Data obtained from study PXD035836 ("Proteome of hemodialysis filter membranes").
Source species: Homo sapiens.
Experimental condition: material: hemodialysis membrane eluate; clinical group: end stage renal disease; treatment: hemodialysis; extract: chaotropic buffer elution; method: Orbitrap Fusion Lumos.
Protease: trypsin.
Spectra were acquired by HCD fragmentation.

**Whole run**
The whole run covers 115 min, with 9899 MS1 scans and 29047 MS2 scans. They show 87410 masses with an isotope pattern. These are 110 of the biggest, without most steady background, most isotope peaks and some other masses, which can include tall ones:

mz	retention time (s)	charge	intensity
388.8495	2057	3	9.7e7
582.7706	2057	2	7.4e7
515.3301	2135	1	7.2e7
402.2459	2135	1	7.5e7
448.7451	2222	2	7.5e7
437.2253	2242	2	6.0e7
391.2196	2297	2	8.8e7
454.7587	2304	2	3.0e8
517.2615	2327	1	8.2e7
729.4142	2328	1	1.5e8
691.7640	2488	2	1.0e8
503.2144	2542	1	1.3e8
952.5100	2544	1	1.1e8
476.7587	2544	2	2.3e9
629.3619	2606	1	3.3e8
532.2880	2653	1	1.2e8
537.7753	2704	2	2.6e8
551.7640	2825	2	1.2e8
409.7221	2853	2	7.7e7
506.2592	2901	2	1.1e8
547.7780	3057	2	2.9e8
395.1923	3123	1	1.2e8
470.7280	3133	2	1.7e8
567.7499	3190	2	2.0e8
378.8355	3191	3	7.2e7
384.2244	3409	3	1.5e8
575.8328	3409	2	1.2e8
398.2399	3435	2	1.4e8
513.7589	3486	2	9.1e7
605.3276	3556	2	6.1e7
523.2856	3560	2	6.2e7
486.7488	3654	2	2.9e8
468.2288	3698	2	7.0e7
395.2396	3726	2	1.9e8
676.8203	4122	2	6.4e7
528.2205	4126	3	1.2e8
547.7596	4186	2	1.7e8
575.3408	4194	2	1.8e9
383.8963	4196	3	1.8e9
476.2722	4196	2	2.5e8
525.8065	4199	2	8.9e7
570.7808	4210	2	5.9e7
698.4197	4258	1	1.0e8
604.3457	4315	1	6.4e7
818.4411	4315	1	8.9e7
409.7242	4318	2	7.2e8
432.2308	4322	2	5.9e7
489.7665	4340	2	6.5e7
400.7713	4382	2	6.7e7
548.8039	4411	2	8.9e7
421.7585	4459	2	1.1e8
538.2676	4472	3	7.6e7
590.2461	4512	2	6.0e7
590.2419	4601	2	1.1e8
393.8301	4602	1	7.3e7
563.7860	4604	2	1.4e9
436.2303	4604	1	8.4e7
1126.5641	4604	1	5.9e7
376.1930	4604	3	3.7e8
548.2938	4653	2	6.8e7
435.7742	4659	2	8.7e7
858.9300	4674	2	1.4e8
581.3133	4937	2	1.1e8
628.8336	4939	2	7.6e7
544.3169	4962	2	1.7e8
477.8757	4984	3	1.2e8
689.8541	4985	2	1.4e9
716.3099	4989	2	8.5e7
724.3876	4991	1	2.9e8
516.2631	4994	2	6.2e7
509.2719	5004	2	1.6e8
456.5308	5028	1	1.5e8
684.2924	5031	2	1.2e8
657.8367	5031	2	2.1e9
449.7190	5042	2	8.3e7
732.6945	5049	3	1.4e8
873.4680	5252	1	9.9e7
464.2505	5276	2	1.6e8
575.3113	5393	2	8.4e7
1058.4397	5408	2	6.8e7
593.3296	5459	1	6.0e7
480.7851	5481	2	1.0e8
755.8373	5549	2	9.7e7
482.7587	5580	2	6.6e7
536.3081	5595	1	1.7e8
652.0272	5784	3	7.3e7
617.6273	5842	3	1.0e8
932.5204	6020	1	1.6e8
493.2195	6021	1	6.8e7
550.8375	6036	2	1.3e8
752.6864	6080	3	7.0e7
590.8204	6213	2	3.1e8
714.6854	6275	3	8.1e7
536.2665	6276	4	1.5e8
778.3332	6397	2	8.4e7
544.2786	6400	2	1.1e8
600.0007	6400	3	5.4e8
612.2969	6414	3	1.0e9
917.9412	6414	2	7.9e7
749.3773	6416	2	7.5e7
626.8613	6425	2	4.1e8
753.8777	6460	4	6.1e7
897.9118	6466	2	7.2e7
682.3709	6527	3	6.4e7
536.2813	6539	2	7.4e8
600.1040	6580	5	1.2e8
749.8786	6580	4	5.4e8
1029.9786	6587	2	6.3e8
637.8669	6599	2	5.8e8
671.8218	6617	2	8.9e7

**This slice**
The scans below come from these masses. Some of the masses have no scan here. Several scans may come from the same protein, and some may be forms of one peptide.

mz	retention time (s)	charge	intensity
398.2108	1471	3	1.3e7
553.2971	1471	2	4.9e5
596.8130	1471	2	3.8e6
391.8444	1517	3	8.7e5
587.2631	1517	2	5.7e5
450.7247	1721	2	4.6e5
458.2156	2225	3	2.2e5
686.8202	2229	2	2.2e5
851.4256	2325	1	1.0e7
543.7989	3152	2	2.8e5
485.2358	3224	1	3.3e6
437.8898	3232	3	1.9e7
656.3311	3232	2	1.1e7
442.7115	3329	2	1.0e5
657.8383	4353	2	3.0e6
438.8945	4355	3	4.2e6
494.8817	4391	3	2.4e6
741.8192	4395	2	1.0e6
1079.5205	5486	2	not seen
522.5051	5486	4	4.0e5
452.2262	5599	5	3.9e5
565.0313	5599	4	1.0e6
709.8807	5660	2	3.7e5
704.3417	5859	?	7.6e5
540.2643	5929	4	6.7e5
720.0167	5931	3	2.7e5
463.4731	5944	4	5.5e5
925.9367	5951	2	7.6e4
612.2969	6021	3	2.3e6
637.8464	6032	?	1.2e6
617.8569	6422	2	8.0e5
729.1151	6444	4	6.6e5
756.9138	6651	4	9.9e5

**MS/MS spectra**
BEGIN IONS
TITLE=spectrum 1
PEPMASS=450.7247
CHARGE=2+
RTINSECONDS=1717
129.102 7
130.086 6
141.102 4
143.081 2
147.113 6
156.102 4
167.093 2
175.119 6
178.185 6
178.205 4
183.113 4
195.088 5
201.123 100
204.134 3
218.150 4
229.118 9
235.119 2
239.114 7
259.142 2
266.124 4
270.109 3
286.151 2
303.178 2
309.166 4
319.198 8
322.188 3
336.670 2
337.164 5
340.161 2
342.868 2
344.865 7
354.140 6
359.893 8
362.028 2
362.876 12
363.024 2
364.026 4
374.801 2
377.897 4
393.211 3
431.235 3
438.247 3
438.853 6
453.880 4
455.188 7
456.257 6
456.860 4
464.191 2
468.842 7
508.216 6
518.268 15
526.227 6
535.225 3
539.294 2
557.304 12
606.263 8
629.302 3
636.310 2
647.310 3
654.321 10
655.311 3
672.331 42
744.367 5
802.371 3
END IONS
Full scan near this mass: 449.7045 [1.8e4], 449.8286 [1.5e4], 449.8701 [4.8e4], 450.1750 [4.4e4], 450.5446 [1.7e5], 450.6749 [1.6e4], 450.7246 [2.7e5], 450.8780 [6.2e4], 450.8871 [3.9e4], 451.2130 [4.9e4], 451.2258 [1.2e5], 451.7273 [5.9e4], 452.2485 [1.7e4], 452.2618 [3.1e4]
Peptide candidates:
  DIDTHTAK, 99%
Protein: Carbonic anhydrase 2 (CA2, P00918)
Matched peaks: y1 at 147.113, y2 at 218.150, y3 at 319.198, y4 at 456.257, y5 at 557.304, y6 at 672.331, y6++ at 336.670, y7++ at 393.211, b2 at 229.118, y1-H2O at 129.102, y1-NH3 at 130.086, y4-H2O at 438.247, y5-H2O at 539.294, y6-H2O at 654.321, a2 at 201.123, TH internal at 239.114, THT internal at 340.161, DTH internal at 354.140, DTHT internal at 455.188

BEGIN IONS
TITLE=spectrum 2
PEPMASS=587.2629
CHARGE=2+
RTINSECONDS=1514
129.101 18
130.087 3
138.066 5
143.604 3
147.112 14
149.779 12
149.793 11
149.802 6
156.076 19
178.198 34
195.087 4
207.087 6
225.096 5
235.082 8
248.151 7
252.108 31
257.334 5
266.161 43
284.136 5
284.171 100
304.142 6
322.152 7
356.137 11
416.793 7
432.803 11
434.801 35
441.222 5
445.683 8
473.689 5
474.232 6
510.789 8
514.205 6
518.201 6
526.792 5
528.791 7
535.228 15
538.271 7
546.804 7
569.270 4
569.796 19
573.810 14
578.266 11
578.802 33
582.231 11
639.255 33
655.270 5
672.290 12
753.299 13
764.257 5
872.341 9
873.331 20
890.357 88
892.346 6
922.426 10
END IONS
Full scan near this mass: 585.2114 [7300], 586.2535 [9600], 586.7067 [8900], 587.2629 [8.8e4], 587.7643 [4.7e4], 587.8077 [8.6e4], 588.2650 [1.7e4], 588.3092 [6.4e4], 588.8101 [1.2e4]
Peptide candidates:
  HNGPEHW[+31.9898]HK, 90%
Protein: Carbonic anhydrase 2 (CA2, P00918)
Matched peaks: y1 at 147.112, y2 at 284.171, y7 at 922.426, b2 at 252.108, b5 at 535.228, b6 at 672.290, b7 at 890.357, b7++ at 445.683, b8++ at 514.205, y1-H2O at 129.101, y1-NH3 at 130.087, y2-H2O at 266.161, b2-NH3 at 235.082, b5-NH3 at 518.201, b6-NH3 at 655.270, b7-H2O at 872.341, b7-NH3 at 873.331, precursor-H2O++ at 578.266, HW[+31.9898] internal at 356.137, PEHW[+31.9898] internal at 582.231

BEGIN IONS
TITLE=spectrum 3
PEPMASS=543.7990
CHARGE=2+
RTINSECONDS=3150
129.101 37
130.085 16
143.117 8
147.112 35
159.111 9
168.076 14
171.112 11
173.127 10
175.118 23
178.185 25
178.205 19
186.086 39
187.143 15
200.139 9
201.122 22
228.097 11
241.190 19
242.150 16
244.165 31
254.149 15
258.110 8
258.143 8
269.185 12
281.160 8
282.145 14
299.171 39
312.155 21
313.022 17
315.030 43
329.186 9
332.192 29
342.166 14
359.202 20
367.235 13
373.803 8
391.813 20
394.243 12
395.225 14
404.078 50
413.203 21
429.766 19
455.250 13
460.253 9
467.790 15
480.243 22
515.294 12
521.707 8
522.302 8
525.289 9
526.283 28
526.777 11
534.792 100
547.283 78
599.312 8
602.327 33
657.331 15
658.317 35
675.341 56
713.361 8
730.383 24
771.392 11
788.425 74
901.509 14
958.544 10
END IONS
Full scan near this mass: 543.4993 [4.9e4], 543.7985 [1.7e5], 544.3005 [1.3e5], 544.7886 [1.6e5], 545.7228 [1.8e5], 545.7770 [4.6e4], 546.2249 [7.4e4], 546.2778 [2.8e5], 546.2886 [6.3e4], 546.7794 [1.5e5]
Peptide candidates:
  QGILQSQGQK, 99%
Protein: Ammonium transporter Rh type A (RHAG, Q02094)
Matched peaks: y1 at 147.112, y3 at 332.192, y4 at 460.253, y5 at 547.283, y6 at 675.341, y7 at 788.425, y8 at 901.509, b2 at 186.086, b3 at 299.171, y1-H2O at 129.101, y1-NH3 at 130.085, y2-NH3 at 258.143, y6-H2O at 657.331, y6-NH3 at 658.317, y7-NH3 at 771.392, b2-H2O at 168.076, b3-H2O at 281.160, b3-NH3 at 282.145, b4-H2O at 394.243, b4-NH3 at 395.225, b5-H2O at 522.302, precursor-H2O++ at 534.792, GI-CO internal at 143.117, GI internal at 171.112, LQ internal at 242.150

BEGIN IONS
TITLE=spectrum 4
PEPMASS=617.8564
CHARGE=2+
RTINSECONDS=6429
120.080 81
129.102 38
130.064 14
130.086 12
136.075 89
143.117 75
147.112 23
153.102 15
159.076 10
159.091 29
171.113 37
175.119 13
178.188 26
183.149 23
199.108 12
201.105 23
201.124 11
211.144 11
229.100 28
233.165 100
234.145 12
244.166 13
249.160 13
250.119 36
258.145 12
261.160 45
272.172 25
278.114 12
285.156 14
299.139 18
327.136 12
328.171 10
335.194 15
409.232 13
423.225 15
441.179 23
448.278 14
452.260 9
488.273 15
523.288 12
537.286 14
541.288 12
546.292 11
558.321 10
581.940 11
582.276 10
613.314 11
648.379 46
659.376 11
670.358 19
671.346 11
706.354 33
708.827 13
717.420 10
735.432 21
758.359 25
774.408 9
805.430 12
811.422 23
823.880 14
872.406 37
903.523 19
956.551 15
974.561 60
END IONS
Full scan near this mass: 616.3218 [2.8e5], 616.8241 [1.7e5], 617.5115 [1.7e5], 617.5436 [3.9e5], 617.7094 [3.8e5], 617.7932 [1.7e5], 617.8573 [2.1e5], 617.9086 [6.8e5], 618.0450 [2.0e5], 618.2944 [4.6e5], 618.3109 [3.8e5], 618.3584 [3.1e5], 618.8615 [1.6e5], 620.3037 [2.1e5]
Peptide candidates:
  FLAS[-18.0106]VSTVLTSK, 75%
  FLASVST[-18.0106]VLTSK, 5%
  something else, 20%
Protein: Hemoglobin subunit alpha (HBA1, P69905) (or a close relative)
Matched peaks (first sequence): y1 at 147.112, y2 at 234.145, y3 at 335.194, y4 at 448.278, y7 at 735.432, y9 at 903.523, y9++ at 452.260, y10 at 974.561, b2 at 261.160, y1-H2O at 129.102, y1-NH3 at 130.086, y7-H2O at 717.420, y8-NH3++ at 409.232, y10-H2O at 956.551, b7-H2O at 670.358, a2 at 233.165, Imm-F at 120.080

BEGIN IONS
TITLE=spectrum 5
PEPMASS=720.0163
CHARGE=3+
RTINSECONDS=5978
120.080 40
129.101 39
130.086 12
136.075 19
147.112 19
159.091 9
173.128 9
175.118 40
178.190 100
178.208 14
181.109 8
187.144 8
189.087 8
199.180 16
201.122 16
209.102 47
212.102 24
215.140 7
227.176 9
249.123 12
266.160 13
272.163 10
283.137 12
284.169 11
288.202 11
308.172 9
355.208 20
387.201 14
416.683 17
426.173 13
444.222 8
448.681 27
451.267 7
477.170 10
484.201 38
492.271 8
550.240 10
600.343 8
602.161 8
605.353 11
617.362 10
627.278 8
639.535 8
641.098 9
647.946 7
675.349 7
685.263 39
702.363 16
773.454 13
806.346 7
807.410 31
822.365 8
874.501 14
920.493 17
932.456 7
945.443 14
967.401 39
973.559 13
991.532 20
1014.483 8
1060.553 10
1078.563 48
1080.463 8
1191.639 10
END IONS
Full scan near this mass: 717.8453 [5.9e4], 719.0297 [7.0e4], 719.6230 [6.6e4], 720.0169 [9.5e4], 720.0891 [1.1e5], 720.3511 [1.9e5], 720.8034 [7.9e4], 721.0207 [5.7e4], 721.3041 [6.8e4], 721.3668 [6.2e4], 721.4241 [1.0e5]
Peptide candidates:
  AHVDDM[+15.9949]PNALSALSDLHAHK, 99%
Protein: Hemoglobin subunit alpha (HBA1, P69905) (or a close relative)
Matched peaks: y1 at 147.112, y2 at 284.169, y3 at 355.208, y4 at 492.271, y5 at 605.353, y7 at 807.410, y8 at 920.493, y9 at 991.532, y10 at 1078.563, y11 at 1191.639, b2 at 209.102, b3 at 308.172, b4++ at 212.102, b6 at 685.263, b8++ at 448.681, b9 at 967.401, b9++ at 484.201, b10 at 1080.463, y1-H2O at 129.101, y1-NH3 at 130.086, y2-H2O at 266.160, y6-H2O at 702.363, y10-H2O at 1060.553, a2 at 181.109, LS-CO internal at 173.128, LS internal at 201.122, PNA internal at 283.137

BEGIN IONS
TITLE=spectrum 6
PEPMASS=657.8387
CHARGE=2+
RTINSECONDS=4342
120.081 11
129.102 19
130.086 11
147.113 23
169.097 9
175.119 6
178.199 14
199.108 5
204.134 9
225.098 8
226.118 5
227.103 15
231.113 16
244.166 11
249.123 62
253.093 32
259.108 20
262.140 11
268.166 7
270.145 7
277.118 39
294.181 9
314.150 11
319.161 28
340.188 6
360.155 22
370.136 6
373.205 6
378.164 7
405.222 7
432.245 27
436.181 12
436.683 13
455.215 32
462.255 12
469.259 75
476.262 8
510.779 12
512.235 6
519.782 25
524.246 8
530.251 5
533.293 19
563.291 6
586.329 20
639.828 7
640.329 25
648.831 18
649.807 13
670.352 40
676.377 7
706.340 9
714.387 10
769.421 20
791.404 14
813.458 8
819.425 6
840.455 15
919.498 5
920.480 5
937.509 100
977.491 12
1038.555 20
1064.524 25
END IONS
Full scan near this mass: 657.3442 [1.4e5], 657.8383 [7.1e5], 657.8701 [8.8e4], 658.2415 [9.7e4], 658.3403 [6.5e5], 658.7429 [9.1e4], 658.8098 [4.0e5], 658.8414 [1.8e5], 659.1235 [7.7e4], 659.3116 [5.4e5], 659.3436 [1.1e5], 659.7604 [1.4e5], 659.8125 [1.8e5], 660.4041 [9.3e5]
Peptide candidates:
  EFTPAVHASLDK, 99%
Protein: Hemoglobin subunit alpha (HBA1, P69905) (or a close relative)
Matched peaks: y1 at 147.113, y2 at 262.140, y4 at 462.255, y5 at 533.293, y6 at 670.352, y7 at 769.421, y8 at 840.455, y9 at 937.509, y9++ at 469.259, y10 at 1038.555, y10++ at 519.782, b2 at 277.118, b3 at 378.164, y1-H2O at 129.102, y1-NH3 at 130.086, y9-H2O at 919.498, y9-NH3 at 920.480, y10-H2O++ at 510.779, b2-H2O at 259.108, b3-H2O at 360.155, a2 at 249.123, precursor-H2O++ at 648.831, PA internal at 169.097, TP internal at 199.108, PAV internal at 268.166, TPA internal at 270.145, PAVH internal at 405.222, PAVHA internal at 476.262, PAVHAS internal at 563.291, Imm-F at 120.081

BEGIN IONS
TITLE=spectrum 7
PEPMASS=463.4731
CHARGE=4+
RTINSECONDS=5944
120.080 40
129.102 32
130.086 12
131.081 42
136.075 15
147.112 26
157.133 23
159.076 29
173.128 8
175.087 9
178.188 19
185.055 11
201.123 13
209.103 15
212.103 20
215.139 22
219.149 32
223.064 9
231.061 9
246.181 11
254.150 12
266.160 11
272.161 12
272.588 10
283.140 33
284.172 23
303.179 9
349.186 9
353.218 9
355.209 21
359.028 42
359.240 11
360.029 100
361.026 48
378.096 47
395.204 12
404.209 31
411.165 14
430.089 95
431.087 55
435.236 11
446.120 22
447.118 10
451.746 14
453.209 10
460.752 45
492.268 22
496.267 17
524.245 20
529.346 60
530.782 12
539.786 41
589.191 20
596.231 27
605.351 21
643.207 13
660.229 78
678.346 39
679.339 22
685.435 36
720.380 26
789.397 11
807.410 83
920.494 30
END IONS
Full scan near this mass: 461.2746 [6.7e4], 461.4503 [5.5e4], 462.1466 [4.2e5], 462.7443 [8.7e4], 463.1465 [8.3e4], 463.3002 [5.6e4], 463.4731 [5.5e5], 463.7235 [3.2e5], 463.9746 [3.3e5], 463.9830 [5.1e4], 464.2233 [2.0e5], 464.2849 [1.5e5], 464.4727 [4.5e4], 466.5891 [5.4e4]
Against scan 5, this peptide measures about 307.16 Da lighter. The peaks in common include that scan's y1, y2, y3, y4, y5, y7 and y8. Moved by the same mass: that scan's b6 to 378.096 (b3 here), b9 to 660.229 (b6 here).
Peptide candidates:
  DDM[+15.9949]PNALSALSDLHAHK, 98%
Protein: Hemoglobin subunit alpha (HBA1, P69905) (or a close relative)
Matched peaks: y1 at 147.112, y2 at 284.172, y3 at 355.209, y4 at 492.268, y5 at 605.351, y5++ at 303.179, y6 at 720.380, y7 at 807.410, y7++ at 404.209, y8 at 920.494, y8++ at 460.752, y9++ at 496.267, y10++ at 539.786, b2 at 231.061, b3 at 378.096, b5 at 589.191, b6 at 660.229, y1-H2O at 129.102, y1-NH3 at 130.086, y2-H2O at 266.160, y7-H2O at 789.397, y7-H2O++ at 395.204, y8-H2O++ at 451.746, y10-H2O++ at 530.782, b6-CH4SO at 596.231, b6-NH3 at 643.207, ALS-H2O internal at 254.150, ALS internal at 272.161, PNA internal at 283.140, SDLH internal at 453.209

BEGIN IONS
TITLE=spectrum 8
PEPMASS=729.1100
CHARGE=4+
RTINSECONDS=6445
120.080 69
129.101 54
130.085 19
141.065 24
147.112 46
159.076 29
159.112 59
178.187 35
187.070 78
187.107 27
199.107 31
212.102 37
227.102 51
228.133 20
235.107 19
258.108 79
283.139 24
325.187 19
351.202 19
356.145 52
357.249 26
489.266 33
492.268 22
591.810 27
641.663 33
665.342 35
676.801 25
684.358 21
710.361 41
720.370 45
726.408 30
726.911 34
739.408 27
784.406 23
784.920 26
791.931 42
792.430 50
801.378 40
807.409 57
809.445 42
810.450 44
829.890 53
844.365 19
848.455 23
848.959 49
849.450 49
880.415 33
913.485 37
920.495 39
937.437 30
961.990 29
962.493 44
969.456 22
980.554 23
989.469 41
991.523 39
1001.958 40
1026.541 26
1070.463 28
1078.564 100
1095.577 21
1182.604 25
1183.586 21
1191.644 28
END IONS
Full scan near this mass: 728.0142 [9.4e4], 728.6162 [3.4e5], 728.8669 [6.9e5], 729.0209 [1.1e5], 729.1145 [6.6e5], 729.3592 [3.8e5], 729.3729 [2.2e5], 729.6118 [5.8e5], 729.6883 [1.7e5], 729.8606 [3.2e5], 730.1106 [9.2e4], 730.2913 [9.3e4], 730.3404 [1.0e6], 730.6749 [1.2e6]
Compared with scan 5, this peptide measures about 755.38 Da heavier. Shared peaks include that scan's y1, y4, y7, y8, y9, y10 and y11.
Peptide candidates:
  ADALTNAVAHVDDM[+15.9949]PNALSALSDLHAHK, 75%
  ADALTNAVAHVDDMP[+15.9949]NALSALSDLHAHK, 10%
  ADALTNAVAH[+15.9949]VDDMPNALSALSDLHAHK, 5%
Protein: Hemoglobin subunit alpha (HBA1, P69905) (or a close relative)
Matched peaks (first sequence): y1 at 147.112, y4 at 492.268, y6 at 720.370, y7 at 807.409, y8 at 920.495, y9 at 991.523, y10 at 1078.564, y11 at 1191.644, b2 at 187.070, b3 at 258.108, y1-H2O at 129.101, y1-NH3 at 130.085, a2 at 159.076, PNA internal at 283.139

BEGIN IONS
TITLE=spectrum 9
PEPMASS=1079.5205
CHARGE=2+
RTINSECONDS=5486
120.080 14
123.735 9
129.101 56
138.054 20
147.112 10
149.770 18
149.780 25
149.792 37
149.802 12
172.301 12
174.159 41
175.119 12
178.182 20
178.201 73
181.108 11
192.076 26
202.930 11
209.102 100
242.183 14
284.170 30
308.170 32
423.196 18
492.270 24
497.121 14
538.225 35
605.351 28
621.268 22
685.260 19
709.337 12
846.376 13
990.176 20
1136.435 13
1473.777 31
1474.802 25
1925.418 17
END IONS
The same neutral mass as scan 5, in a different charge state, but 8 min earlier. The peaks in common include scan 5's b2, b3, b6, y1, y2, y4 and y5.
Peptide candidates:
  AHVDDM[+15.9949]PNALSALSDLHAHK, 90%
Protein: Hemoglobin subunit alpha (HBA1, P69905) (or a close relative)
Matched peaks: y1 at 147.112, y2 at 284.170, y4 at 492.270, y5 at 605.351, y14 at 1473.777, b2 at 209.102, b3 at 308.170, b4 at 423.196, b5 at 538.225, b6 at 685.260, y1-H2O at 129.101, a2 at 181.108

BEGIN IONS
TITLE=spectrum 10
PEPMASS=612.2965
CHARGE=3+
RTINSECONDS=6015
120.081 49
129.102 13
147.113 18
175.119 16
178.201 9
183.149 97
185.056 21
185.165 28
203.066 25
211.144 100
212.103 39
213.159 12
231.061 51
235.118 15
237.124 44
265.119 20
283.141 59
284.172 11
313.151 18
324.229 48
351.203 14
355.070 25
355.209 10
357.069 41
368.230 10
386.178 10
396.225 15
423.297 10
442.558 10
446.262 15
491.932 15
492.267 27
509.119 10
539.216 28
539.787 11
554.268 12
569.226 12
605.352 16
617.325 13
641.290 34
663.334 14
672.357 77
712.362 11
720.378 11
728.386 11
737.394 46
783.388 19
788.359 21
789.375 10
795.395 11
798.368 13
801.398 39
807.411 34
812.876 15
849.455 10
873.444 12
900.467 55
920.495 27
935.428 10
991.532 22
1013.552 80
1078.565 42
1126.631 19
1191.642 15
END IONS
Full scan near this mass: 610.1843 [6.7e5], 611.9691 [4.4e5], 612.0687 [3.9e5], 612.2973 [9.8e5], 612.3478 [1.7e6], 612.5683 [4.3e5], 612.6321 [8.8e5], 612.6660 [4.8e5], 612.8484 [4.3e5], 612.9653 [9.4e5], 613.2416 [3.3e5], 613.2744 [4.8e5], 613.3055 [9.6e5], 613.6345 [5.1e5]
Relative to scan 7, the neutral mass is about 16.00 Da lighter. Recurring here: scan 7's y2, y3, y4, y5, y6, y7, y8 and y10++.
Peptide candidates:
  DDMPNALSALSDLHAHK, 99%
Protein: Hemoglobin subunit alpha (HBA1, P69905) (or a close relative)
Matched peaks: y1 at 147.113, y2 at 284.172, y3 at 355.209, y4 at 492.267, y5 at 605.352, y6 at 720.378, y7 at 807.411, y8 at 920.495, y9 at 991.532, y10 at 1078.565, y10++ at 539.787, y11 at 1191.642, y14++ at 737.394, y14+++ at 491.932, b2 at 231.061, y1-H2O at 129.102, y14-H2O++ at 728.386, a2 at 203.066, PNA internal at 283.141, PNAL internal at 396.225

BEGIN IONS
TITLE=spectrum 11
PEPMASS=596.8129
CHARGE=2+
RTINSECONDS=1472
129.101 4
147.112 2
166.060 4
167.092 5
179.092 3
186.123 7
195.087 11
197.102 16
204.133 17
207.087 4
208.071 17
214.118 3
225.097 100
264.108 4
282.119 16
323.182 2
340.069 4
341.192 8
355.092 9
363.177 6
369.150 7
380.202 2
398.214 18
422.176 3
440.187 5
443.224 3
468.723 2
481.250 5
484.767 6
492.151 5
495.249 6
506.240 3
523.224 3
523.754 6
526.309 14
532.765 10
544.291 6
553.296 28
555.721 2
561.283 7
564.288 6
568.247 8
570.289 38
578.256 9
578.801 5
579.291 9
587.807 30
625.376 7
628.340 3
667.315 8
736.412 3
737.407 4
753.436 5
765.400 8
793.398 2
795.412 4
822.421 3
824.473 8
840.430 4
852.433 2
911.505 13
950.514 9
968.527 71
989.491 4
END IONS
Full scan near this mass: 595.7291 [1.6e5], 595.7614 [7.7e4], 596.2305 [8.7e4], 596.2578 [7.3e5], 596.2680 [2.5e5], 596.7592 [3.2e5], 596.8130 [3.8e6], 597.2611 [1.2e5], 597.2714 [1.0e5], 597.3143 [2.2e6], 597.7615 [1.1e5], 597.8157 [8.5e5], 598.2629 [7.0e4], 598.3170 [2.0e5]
Peptide candidates:
  SHGSAQVKGHGK, 99%
Protein: Hemoglobin subunit alpha (HBA1, P69905) (or a close relative)
Matched peaks: y1 at 147.112, y2 at 204.133, y3 at 341.192, y4 at 398.214, y5 at 526.309, y6 at 625.376, y7 at 753.436, y8 at 824.473, y9 at 911.505, y10 at 968.527, y10++ at 484.767, y11++ at 553.296, b2 at 225.097, b3 at 282.119, b4 at 369.150, b5 at 440.187, b6 at 568.247, b7 at 667.315, b8 at 795.412, b9 at 852.433, b10 at 989.491, b10++ at 495.249, b11++ at 523.754, y1-H2O at 129.101, y2-H2O at 186.123, y3-H2O at 323.182, y4-H2O at 380.202, y7-NH3 at 736.412, y10-H2O at 950.514, y11-H2O++ at 544.291, b2-H2O at 207.087, b3-H2O at 264.108, b5-H2O at 422.176, a2 at 197.102, precursor-H2O++ at 587.807, HG-CO internal at 167.092, HG internal at 195.087

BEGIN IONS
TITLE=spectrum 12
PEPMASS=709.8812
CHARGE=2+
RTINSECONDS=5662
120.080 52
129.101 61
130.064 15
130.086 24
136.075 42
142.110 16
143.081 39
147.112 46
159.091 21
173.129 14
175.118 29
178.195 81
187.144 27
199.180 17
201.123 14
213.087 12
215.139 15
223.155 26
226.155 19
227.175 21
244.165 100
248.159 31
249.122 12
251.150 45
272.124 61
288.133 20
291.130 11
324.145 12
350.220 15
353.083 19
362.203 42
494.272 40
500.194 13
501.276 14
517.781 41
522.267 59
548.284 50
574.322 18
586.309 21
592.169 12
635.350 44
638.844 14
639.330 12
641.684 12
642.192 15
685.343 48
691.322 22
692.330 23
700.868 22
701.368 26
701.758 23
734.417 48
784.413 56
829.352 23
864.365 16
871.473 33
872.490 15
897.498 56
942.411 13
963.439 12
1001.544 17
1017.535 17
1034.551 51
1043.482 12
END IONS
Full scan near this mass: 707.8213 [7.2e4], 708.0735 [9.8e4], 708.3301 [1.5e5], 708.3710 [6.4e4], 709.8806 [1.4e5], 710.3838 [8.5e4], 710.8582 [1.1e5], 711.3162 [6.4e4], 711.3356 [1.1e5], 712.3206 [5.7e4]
Peptide candidates:
  AAELHLVHWNTK, 99%
Protein: Carbonic anhydrase 2 (CA2, P00918)
Matched peaks: y1 at 147.112, y2 at 248.159, y3 at 362.203, y4 at 548.284, y5 at 685.343, y6 at 784.413, y7 at 897.498, y8 at 1034.551, y8++ at 517.781, y9++ at 574.322, y10++ at 638.844, b2 at 143.081, b3 at 272.124, b5 at 522.267, b6 at 635.350, b7 at 734.417, b8 at 871.473, b10++ at 586.309, y1-H2O at 129.101, y1-NH3 at 130.086, y8-NH3 at 1017.535, a5 at 494.272, precursor-H2O++ at 700.868, precursor-NH3++ at 701.368, LH-CO internal at 223.155, LH internal at 251.150, HW internal at 324.145, HLV internal at 350.220, Imm-W at 159.091

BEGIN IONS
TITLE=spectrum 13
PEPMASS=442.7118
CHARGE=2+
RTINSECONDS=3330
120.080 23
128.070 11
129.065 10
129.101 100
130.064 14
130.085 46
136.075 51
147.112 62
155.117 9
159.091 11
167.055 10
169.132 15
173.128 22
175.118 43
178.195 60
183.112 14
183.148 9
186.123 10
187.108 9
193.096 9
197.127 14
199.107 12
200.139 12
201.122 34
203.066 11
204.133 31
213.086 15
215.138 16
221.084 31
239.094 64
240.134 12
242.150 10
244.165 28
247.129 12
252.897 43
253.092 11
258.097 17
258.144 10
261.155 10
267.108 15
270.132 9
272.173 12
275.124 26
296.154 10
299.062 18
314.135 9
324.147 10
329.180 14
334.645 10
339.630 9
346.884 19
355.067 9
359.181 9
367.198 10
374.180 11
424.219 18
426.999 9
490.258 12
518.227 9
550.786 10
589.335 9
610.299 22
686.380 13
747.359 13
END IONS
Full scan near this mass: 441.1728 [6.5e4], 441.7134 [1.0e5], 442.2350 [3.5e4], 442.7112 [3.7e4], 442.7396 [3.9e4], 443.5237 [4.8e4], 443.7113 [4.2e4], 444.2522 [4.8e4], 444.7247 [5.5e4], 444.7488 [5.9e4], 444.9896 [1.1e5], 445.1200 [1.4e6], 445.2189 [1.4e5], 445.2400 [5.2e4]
Peptide candidates:
  HHWGYGK, 99%
Protein: Carbonic anhydrase 2 (CA2, P00918)
Matched peaks: y1 at 147.112, y2 at 204.133, y3 at 367.198, y4 at 424.219, y5 at 610.299, y6 at 747.359, y6++ at 374.180, b2 at 275.124, b4 at 518.227, y1-H2O at 129.101, y1-NH3 at 130.085, y2-H2O at 186.123, y2-NH3 at 187.108, a2 at 247.129, Imm-Y at 136.075, Imm-W at 159.091

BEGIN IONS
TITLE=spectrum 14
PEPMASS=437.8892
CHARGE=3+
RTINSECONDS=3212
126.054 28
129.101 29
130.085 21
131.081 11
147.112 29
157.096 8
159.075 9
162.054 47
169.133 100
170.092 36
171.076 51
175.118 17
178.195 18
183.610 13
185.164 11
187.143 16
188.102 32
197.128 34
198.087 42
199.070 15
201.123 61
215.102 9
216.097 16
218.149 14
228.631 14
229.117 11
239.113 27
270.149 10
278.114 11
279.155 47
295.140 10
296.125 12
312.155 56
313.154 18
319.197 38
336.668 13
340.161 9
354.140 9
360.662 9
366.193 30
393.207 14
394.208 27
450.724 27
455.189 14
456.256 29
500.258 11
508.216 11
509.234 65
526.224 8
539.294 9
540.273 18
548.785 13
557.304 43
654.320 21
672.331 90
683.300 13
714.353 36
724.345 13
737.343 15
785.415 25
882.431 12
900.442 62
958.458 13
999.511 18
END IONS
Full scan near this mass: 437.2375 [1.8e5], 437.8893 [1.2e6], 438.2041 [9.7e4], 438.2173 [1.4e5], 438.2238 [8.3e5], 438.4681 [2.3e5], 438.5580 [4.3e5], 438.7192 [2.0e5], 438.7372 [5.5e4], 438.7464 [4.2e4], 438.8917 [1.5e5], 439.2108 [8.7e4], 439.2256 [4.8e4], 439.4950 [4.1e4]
Against scan 1, the neutral mass is about 411.21 Da heavier. Recurring here: scan 1's y1, y2, y3, y4, y5, y6, y6++ and y7++.
Peptide candidates:
  QSPVDIDTHTAK, 99%
Protein: Carbonic anhydrase 2 (CA2, P00918)
Matched peaks: y1 at 147.112, y2 at 218.149, y3 at 319.197, y4 at 456.256, y4++ at 228.631, y5 at 557.304, y5++ at 279.155, y6 at 672.331, y6++ at 336.668, y7 at 785.415, y7++ at 393.207, y8 at 900.442, y8++ at 450.724, y9 at 999.511, y9++ at 500.258, y10++ at 548.785, y10+++ at 366.193, b2 at 216.097, b3 at 313.154, y1-H2O at 129.101, y1-NH3 at 130.085, y2-NH3 at 201.123, y5-H2O at 539.294, y5-NH3 at 540.273, y5-H2O++ at 270.149, y6-H2O at 654.320, y8-H2O at 882.431, b2-H2O at 198.087, b2-NH3 at 199.070, b3-H2O at 295.140, b3-NH3 at 296.125, b4-H2O at 394.208, b5-H2O at 509.234, b7-H2O at 737.343, a2 at 188.102, PV-CO internal at 169.133, PV internal at 197.128, VD internal at 215.102, DI internal at 229.117, TH internal at 239.113, PVD internal at 312.155, THT internal at 340.161, DTH internal at 354.140, DTHT internal at 455.189

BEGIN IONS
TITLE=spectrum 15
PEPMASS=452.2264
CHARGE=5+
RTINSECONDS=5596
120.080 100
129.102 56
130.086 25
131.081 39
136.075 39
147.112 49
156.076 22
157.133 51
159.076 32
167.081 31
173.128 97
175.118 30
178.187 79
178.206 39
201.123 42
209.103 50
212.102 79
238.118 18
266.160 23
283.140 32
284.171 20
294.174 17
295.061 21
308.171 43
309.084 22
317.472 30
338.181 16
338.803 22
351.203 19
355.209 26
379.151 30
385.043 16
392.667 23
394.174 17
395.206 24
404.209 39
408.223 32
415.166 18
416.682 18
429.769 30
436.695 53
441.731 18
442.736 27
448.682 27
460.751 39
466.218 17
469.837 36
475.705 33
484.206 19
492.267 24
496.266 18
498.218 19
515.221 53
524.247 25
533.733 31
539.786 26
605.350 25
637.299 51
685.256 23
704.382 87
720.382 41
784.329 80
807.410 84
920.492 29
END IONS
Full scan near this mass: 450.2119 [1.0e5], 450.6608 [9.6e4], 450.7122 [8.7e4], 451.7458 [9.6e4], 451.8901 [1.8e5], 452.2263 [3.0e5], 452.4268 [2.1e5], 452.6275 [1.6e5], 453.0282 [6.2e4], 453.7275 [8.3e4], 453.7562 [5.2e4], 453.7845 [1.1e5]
Compared with scan 5, this peptide measures about 99.07 Da heavier. The peaks in common include that scan's y1, y2, y3, y4, y5, y7 and y8. Shifted by that mass, divided by the ion's charge: scan 5's b2 to 308.171 (b3 here), b6 to 784.329 (b7 here), b8++ to 498.218 (b9++ here), b9++ to 533.733 (b10++ here).
Peptide candidates:
  VAHVDDM[+15.9949]PNALSALSDLHAHK, 99%
Protein: Hemoglobin subunit alpha (HBA1, P69905) (or a close relative)
Matched peaks: y1 at 147.112, y2 at 284.171, y3 at 355.209, y4 at 492.267, y5 at 605.350, y6 at 720.382, y7 at 807.410, y7++ at 404.209, y8 at 920.492, y8++ at 460.751, y9++ at 496.266, y10++ at 539.786, b3 at 308.171, b6 at 637.299, b7 at 784.329, b7++ at 392.667, b9++ at 498.218, b10++ at 533.733, y1-H2O at 129.102, y1-NH3 at 130.086, y2-H2O at 266.160, y3-NH3 at 338.181, y7-H2O++ at 395.206, PNA internal at 283.140

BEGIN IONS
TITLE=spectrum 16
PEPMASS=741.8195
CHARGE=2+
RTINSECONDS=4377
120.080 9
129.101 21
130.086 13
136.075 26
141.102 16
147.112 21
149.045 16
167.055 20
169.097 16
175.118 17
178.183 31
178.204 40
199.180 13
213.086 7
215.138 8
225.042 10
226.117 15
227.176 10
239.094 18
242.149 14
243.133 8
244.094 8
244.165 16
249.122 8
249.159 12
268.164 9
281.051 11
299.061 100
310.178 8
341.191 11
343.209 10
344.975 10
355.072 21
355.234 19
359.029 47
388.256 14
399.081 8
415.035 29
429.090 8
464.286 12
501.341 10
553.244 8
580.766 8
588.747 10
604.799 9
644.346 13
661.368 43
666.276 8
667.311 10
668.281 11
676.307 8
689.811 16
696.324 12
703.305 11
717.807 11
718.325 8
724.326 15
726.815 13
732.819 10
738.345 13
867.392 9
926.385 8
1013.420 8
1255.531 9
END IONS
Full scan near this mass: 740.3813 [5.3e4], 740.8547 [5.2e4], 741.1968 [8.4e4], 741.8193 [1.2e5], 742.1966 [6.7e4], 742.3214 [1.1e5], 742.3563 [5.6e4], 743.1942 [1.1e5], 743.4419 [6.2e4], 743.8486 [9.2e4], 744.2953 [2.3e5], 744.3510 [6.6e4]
Peptide candidates:
  PAGESSSEAGGENYK, 90%
Protein: Latent-transforming growth factor beta-binding protein 1 (LTBP1, Q14766)
Matched peaks: y1 at 147.112, y2 at 310.178, y6 at 667.311, y7 at 738.345, y8 at 867.392, b2 at 169.097, b3 at 226.117, y1-H2O at 129.101, y1-NH3 at 130.086, a2 at 141.102, precursor-H2O++ at 732.819, Imm-Y at 136.075

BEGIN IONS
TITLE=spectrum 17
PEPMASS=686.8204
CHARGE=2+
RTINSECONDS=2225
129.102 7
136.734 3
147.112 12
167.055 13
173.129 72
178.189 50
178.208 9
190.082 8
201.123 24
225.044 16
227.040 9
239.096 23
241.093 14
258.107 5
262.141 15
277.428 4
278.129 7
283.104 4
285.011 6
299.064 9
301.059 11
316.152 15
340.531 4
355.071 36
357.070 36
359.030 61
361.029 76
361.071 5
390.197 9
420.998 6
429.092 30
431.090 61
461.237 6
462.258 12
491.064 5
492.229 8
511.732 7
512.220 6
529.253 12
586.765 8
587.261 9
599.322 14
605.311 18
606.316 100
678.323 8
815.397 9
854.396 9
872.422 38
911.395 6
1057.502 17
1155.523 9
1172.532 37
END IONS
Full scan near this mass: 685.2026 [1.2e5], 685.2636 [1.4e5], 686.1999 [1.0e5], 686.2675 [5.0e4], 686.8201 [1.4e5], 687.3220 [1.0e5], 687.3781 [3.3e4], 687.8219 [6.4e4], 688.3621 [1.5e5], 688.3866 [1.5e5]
Peptide candidates:
  SLDGQGSEHTVDK, 99%
Protein: Carbonic anhydrase 2 (CA2, P00918)
Matched peaks: y1 at 147.112, y2 at 262.141, y4 at 462.258, y5 at 599.322, y7 at 815.397, y8 at 872.422, y10 at 1057.502, y10++ at 529.253, y11 at 1172.532, y11++ at 586.765, b2 at 201.123, b3 at 316.152, b9 at 911.395, y1-H2O at 129.102, y8-H2O at 854.396, y9-NH3++ at 492.229, a2 at 173.129, precursor-NH3++ at 678.323, y11++ M+1 at 587.261

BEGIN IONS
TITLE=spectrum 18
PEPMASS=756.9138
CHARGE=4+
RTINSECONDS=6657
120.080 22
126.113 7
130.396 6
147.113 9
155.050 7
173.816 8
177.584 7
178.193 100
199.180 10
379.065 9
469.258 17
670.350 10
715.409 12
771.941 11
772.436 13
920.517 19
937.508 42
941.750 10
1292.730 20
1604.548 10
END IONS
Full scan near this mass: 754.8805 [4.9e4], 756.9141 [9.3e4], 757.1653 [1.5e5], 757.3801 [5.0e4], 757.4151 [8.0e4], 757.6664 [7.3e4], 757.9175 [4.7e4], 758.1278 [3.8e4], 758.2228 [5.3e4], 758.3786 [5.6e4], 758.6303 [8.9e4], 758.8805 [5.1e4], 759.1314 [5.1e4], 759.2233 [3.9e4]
Against scan 6, the neutral mass is about 1709.96 Da heavier. The peaks in common include that scan's y1, y6, y9 and y9++.
Peptide candidates:
  LLSHC[+57.0215]LLVTLAAHLPAEFTPAVHASLDK, 90%
Protein: Hemoglobin subunit alpha (HBA1, P69905) (or a close relative)
Matched peaks: y1 at 147.113, y6 at 670.350, y9 at 937.508, y9++ at 469.258, b12 at 1292.730, b13++ at 715.409, b14++ at 771.941, b17++ at 920.517, a2 at 199.180, Imm-F at 120.080, b14++ M+1 at 772.436

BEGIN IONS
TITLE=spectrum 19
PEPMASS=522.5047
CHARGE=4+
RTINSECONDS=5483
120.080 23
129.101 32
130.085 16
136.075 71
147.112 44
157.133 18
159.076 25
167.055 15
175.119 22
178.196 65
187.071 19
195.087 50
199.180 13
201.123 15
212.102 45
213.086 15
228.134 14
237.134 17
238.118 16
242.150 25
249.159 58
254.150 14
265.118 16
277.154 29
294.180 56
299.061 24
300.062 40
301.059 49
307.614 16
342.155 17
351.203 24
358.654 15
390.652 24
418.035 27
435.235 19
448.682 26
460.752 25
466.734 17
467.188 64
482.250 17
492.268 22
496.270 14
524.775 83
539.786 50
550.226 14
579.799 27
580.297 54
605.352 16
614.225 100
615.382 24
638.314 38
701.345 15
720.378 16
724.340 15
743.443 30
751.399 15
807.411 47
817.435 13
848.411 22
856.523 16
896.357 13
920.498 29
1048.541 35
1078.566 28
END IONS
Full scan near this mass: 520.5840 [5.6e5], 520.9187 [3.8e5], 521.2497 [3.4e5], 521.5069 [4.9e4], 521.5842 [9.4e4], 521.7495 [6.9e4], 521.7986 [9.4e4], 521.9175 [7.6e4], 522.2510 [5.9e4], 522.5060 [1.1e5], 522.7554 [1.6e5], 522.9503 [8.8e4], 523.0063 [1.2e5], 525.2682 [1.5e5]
Against scan 9, this peptide measures about 71.04 Da lighter. The peaks in common include that scan's y1, y4 and y5. Shifted by that mass: that scan's b3 to 237.134 (b2 here), b5 to 467.188 (b4 here), b6 to 614.225 (b5 here).
Peptide candidates:
  HVDDM[+15.9949]PNALSALSDLHAHK, 99%
Protein: Hemoglobin subunit alpha (HBA1, P69905) (or a close relative)
Matched peaks: y1 at 147.112, y4 at 492.268, y5 at 605.352, y6 at 720.378, y7 at 807.411, y8 at 920.498, y8++ at 460.752, y9++ at 496.270, y10 at 1078.566, y10++ at 539.786, b2 at 237.134, b4 at 467.188, b5 at 614.225, b5++ at 307.614, b8 at 896.357, b8++ at 448.682, y1-H2O at 129.101, y1-NH3 at 130.085, b5-CH4SO at 550.226

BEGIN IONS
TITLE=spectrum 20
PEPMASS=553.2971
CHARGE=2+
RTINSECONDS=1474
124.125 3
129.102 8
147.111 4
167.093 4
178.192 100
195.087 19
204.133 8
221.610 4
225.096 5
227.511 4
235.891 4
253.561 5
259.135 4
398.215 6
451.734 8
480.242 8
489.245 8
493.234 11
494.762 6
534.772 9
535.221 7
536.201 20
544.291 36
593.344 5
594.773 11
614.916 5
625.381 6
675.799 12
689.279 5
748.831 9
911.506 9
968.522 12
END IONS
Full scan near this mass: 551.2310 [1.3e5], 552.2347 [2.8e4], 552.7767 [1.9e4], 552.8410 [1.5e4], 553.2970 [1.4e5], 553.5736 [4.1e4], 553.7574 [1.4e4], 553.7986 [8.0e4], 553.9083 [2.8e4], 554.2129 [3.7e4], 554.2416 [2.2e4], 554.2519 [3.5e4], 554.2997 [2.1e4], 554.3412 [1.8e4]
Relative to scan 11, this peptide measures about 87.03 Da lighter. The two peak together, so the shorter may have broken off the longer in the ion source. Shared peaks include that scan's y1, y2, y4, y6, y9 and y10. Moved by the same mass, divided by the ion's charge: that scan's b3 to 195.087 (b2 here), b10++ to 451.734 (b9++ here), b11++ to 480.242 (b10++ here).
Peptide candidates:
  HGSAQVKGHGK, 99%
Protein: Hemoglobin subunit alpha (HBA1, P69905) (or a close relative)
Matched peaks: y1 at 147.111, y2 at 204.133, y4 at 398.215, y6 at 625.381, y9 at 911.506, y10 at 968.522, b2 at 195.087, b9++ at 451.734, b10++ at 480.242, y1-H2O at 129.102, a2 at 167.093, precursor-H2O++ at 544.291

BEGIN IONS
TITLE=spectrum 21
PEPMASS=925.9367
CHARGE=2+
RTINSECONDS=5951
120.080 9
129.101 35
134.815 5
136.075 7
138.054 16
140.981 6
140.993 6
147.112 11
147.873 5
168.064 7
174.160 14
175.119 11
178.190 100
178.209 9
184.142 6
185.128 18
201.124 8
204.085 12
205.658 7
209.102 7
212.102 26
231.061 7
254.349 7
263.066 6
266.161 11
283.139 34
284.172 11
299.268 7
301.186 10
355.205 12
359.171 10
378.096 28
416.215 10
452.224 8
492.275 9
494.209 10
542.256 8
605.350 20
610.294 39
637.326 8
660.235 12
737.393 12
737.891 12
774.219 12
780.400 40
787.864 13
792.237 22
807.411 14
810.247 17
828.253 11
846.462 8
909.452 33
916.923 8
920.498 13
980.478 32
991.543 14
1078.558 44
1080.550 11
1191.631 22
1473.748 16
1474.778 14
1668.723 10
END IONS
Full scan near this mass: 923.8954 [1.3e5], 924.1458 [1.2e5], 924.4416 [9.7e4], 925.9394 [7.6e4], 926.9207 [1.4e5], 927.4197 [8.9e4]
The same neutral mass as scan 7, at another charge and at about the same time. The peaks in common include scan 7's b6, y1, y2, y3, y4, y5, y7 and y8.
Peptide candidates:
  DDM[+15.9949]PNALSALSDLHAHK, 99%
Protein: Hemoglobin subunit alpha (HBA1, P69905) (or a close relative)
Matched peaks: y1 at 147.112, y2 at 284.172, y3 at 355.205, y4 at 492.275, y5 at 605.350, y7 at 807.411, y8 at 920.498, y9 at 991.543, y10 at 1078.558, y11 at 1191.631, y14++ at 737.393, b2 at 231.061, b3 at 378.096, b6 at 660.235, y1-H2O at 129.101, y2-H2O at 266.161, precursor-H2O++ at 916.923, PNA internal at 283.139, y14++ M+1 at 737.891

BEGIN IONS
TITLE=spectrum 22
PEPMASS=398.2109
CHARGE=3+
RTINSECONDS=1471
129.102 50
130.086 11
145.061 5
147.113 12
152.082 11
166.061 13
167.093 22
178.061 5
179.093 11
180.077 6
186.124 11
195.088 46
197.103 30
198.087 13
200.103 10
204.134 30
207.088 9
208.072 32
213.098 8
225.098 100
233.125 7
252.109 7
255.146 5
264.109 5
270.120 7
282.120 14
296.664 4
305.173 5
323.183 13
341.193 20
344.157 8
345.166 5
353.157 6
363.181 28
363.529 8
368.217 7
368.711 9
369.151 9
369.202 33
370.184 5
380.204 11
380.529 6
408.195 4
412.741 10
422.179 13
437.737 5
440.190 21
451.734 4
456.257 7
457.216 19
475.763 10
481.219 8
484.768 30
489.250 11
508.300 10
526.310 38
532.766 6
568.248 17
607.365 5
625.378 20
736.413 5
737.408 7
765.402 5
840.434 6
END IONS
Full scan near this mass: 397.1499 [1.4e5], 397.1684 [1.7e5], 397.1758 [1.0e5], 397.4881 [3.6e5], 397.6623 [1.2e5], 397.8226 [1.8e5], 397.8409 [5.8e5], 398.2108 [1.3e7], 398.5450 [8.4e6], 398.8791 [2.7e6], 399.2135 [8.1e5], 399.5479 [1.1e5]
Same neutral mass as scan 11, in a different charge state and at about the same time. Recurring here: scan 11's b5, b6, y1, y2, y3, y5, y6 and y10++.
Peptide candidates:
  SHGSAQVKGHGK, 99%
Protein: Hemoglobin subunit alpha (HBA1, P69905) (or a close relative)
Matched peaks: y1 at 147.113, y2 at 204.134, y3 at 341.193, y5 at 526.310, y6 at 625.378, y8++ at 412.741, y9++ at 456.257, y10++ at 484.768, y11+++ at 369.202, b2 at 225.098, b3 at 282.120, b4 at 369.151, b5 at 440.190, b6 at 568.248, y1-H2O at 129.102, y1-NH3 at 130.086, y2-H2O at 186.124, y3-H2O at 323.183, y4-H2O at 380.204, y5-NH3++ at 255.146, y7-NH3 at 736.413, y7-NH3++ at 368.711, y10-H2O++ at 475.763, b2-H2O at 207.088, b3-H2O at 264.109, b5-H2O at 422.179, a2 at 197.103, GS internal at 145.061, HG-CO internal at 167.093, HG internal at 195.088, AQ internal at 200.103, GHG internal at 252.109, GSAQ internal at 344.157, HGSA internal at 353.157

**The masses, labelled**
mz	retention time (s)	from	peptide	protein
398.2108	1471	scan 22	SHGSAQVKGHGK	HBA1 (or a close relative)
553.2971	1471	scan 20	HGSAQVKGHGK	HBA1 (or a close relative)
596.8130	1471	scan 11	SHGSAQVKGHGK	HBA1 (or a close relative)
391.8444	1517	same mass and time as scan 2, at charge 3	HNGPEHW[+31.9898]HK	CA2
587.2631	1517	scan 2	HNGPEHW[+31.9898]HK	CA2
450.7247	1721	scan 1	DIDTHTAK	CA2
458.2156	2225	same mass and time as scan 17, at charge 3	SLDGQGSEHTVDK	CA2
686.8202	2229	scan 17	SLDGQGSEHTVDK	CA2
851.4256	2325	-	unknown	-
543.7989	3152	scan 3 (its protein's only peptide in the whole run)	QGILQSQGQK	RHAG (rests on one peptide)
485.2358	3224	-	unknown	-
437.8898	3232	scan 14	QSPVDIDTHTAK	CA2
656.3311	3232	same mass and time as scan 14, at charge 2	QSPVDIDTHTAK	CA2
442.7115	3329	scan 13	HHWGYGK	CA2
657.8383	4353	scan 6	EFTPAVHASLDK	HBA1 (or a close relative)
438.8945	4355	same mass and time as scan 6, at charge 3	EFTPAVHASLDK	HBA1 (or a close relative)
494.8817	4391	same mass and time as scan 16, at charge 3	PAGESSSEAGGENYK	LTBP1
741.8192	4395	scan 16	PAGESSSEAGGENYK	LTBP1
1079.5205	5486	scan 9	AHVDDM[+15.9949]PNALSALSDLHAHK	HBA1 (or a close relative)
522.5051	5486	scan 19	HVDDM[+15.9949]PNALSALSDLHAHK	HBA1 (or a close relative)
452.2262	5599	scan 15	VAHVDDM[+15.9949]PNALSALSDLHAHK	HBA1 (or a close relative)
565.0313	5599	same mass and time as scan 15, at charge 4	VAHVDDM[+15.9949]PNALSALSDLHAHK	HBA1 (or a close relative)
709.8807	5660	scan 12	AAELHLVHWNTK	CA2
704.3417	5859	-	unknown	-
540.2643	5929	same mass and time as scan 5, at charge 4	AHVDDM[+15.9949]PNALSALSDLHAHK	HBA1 (or a close relative)
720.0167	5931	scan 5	AHVDDM[+15.9949]PNALSALSDLHAHK	HBA1 (or a close relative)
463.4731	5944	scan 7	DDM[+15.9949]PNALSALSDLHAHK	HBA1 (or a close relative)
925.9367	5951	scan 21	DDM[+15.9949]PNALSALSDLHAHK	HBA1 (or a close relative)
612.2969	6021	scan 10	DDMPNALSALSDLHAHK	HBA1 (or a close relative)
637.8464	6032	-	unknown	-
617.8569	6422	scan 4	FLAS[-18.0106]VSTVLTSK (site uncertain)	HBA1 (or a close relative)
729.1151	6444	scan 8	ADALTNAVAHVDDM[+15.9949]PNALSALSDLHAHK (site uncertain)	HBA1 (or a close relative)
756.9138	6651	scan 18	LLSHC[+57.0215]LLVTLAAHLPAEFTPAVHASLDK	HBA1 (or a close relative)

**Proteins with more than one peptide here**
- Scans 1, 2, 12, 13, 14 and 17: 6 peptides of Carbonic anhydrase 2 (CA2, P00918). These scans cover residues 3-18, 28-39, 99-111 and 115-126 of its 260 residues.
- Scans 4, 5, 6, 7, 8, 9, 10, 11, 15, 18, 19, 20, 21 and 22: 10 peptides of Hemoglobin subunit alpha (HBA1, P69905). These scans cover residues 50-61, 64-91 and 101-140 of its 142 residues.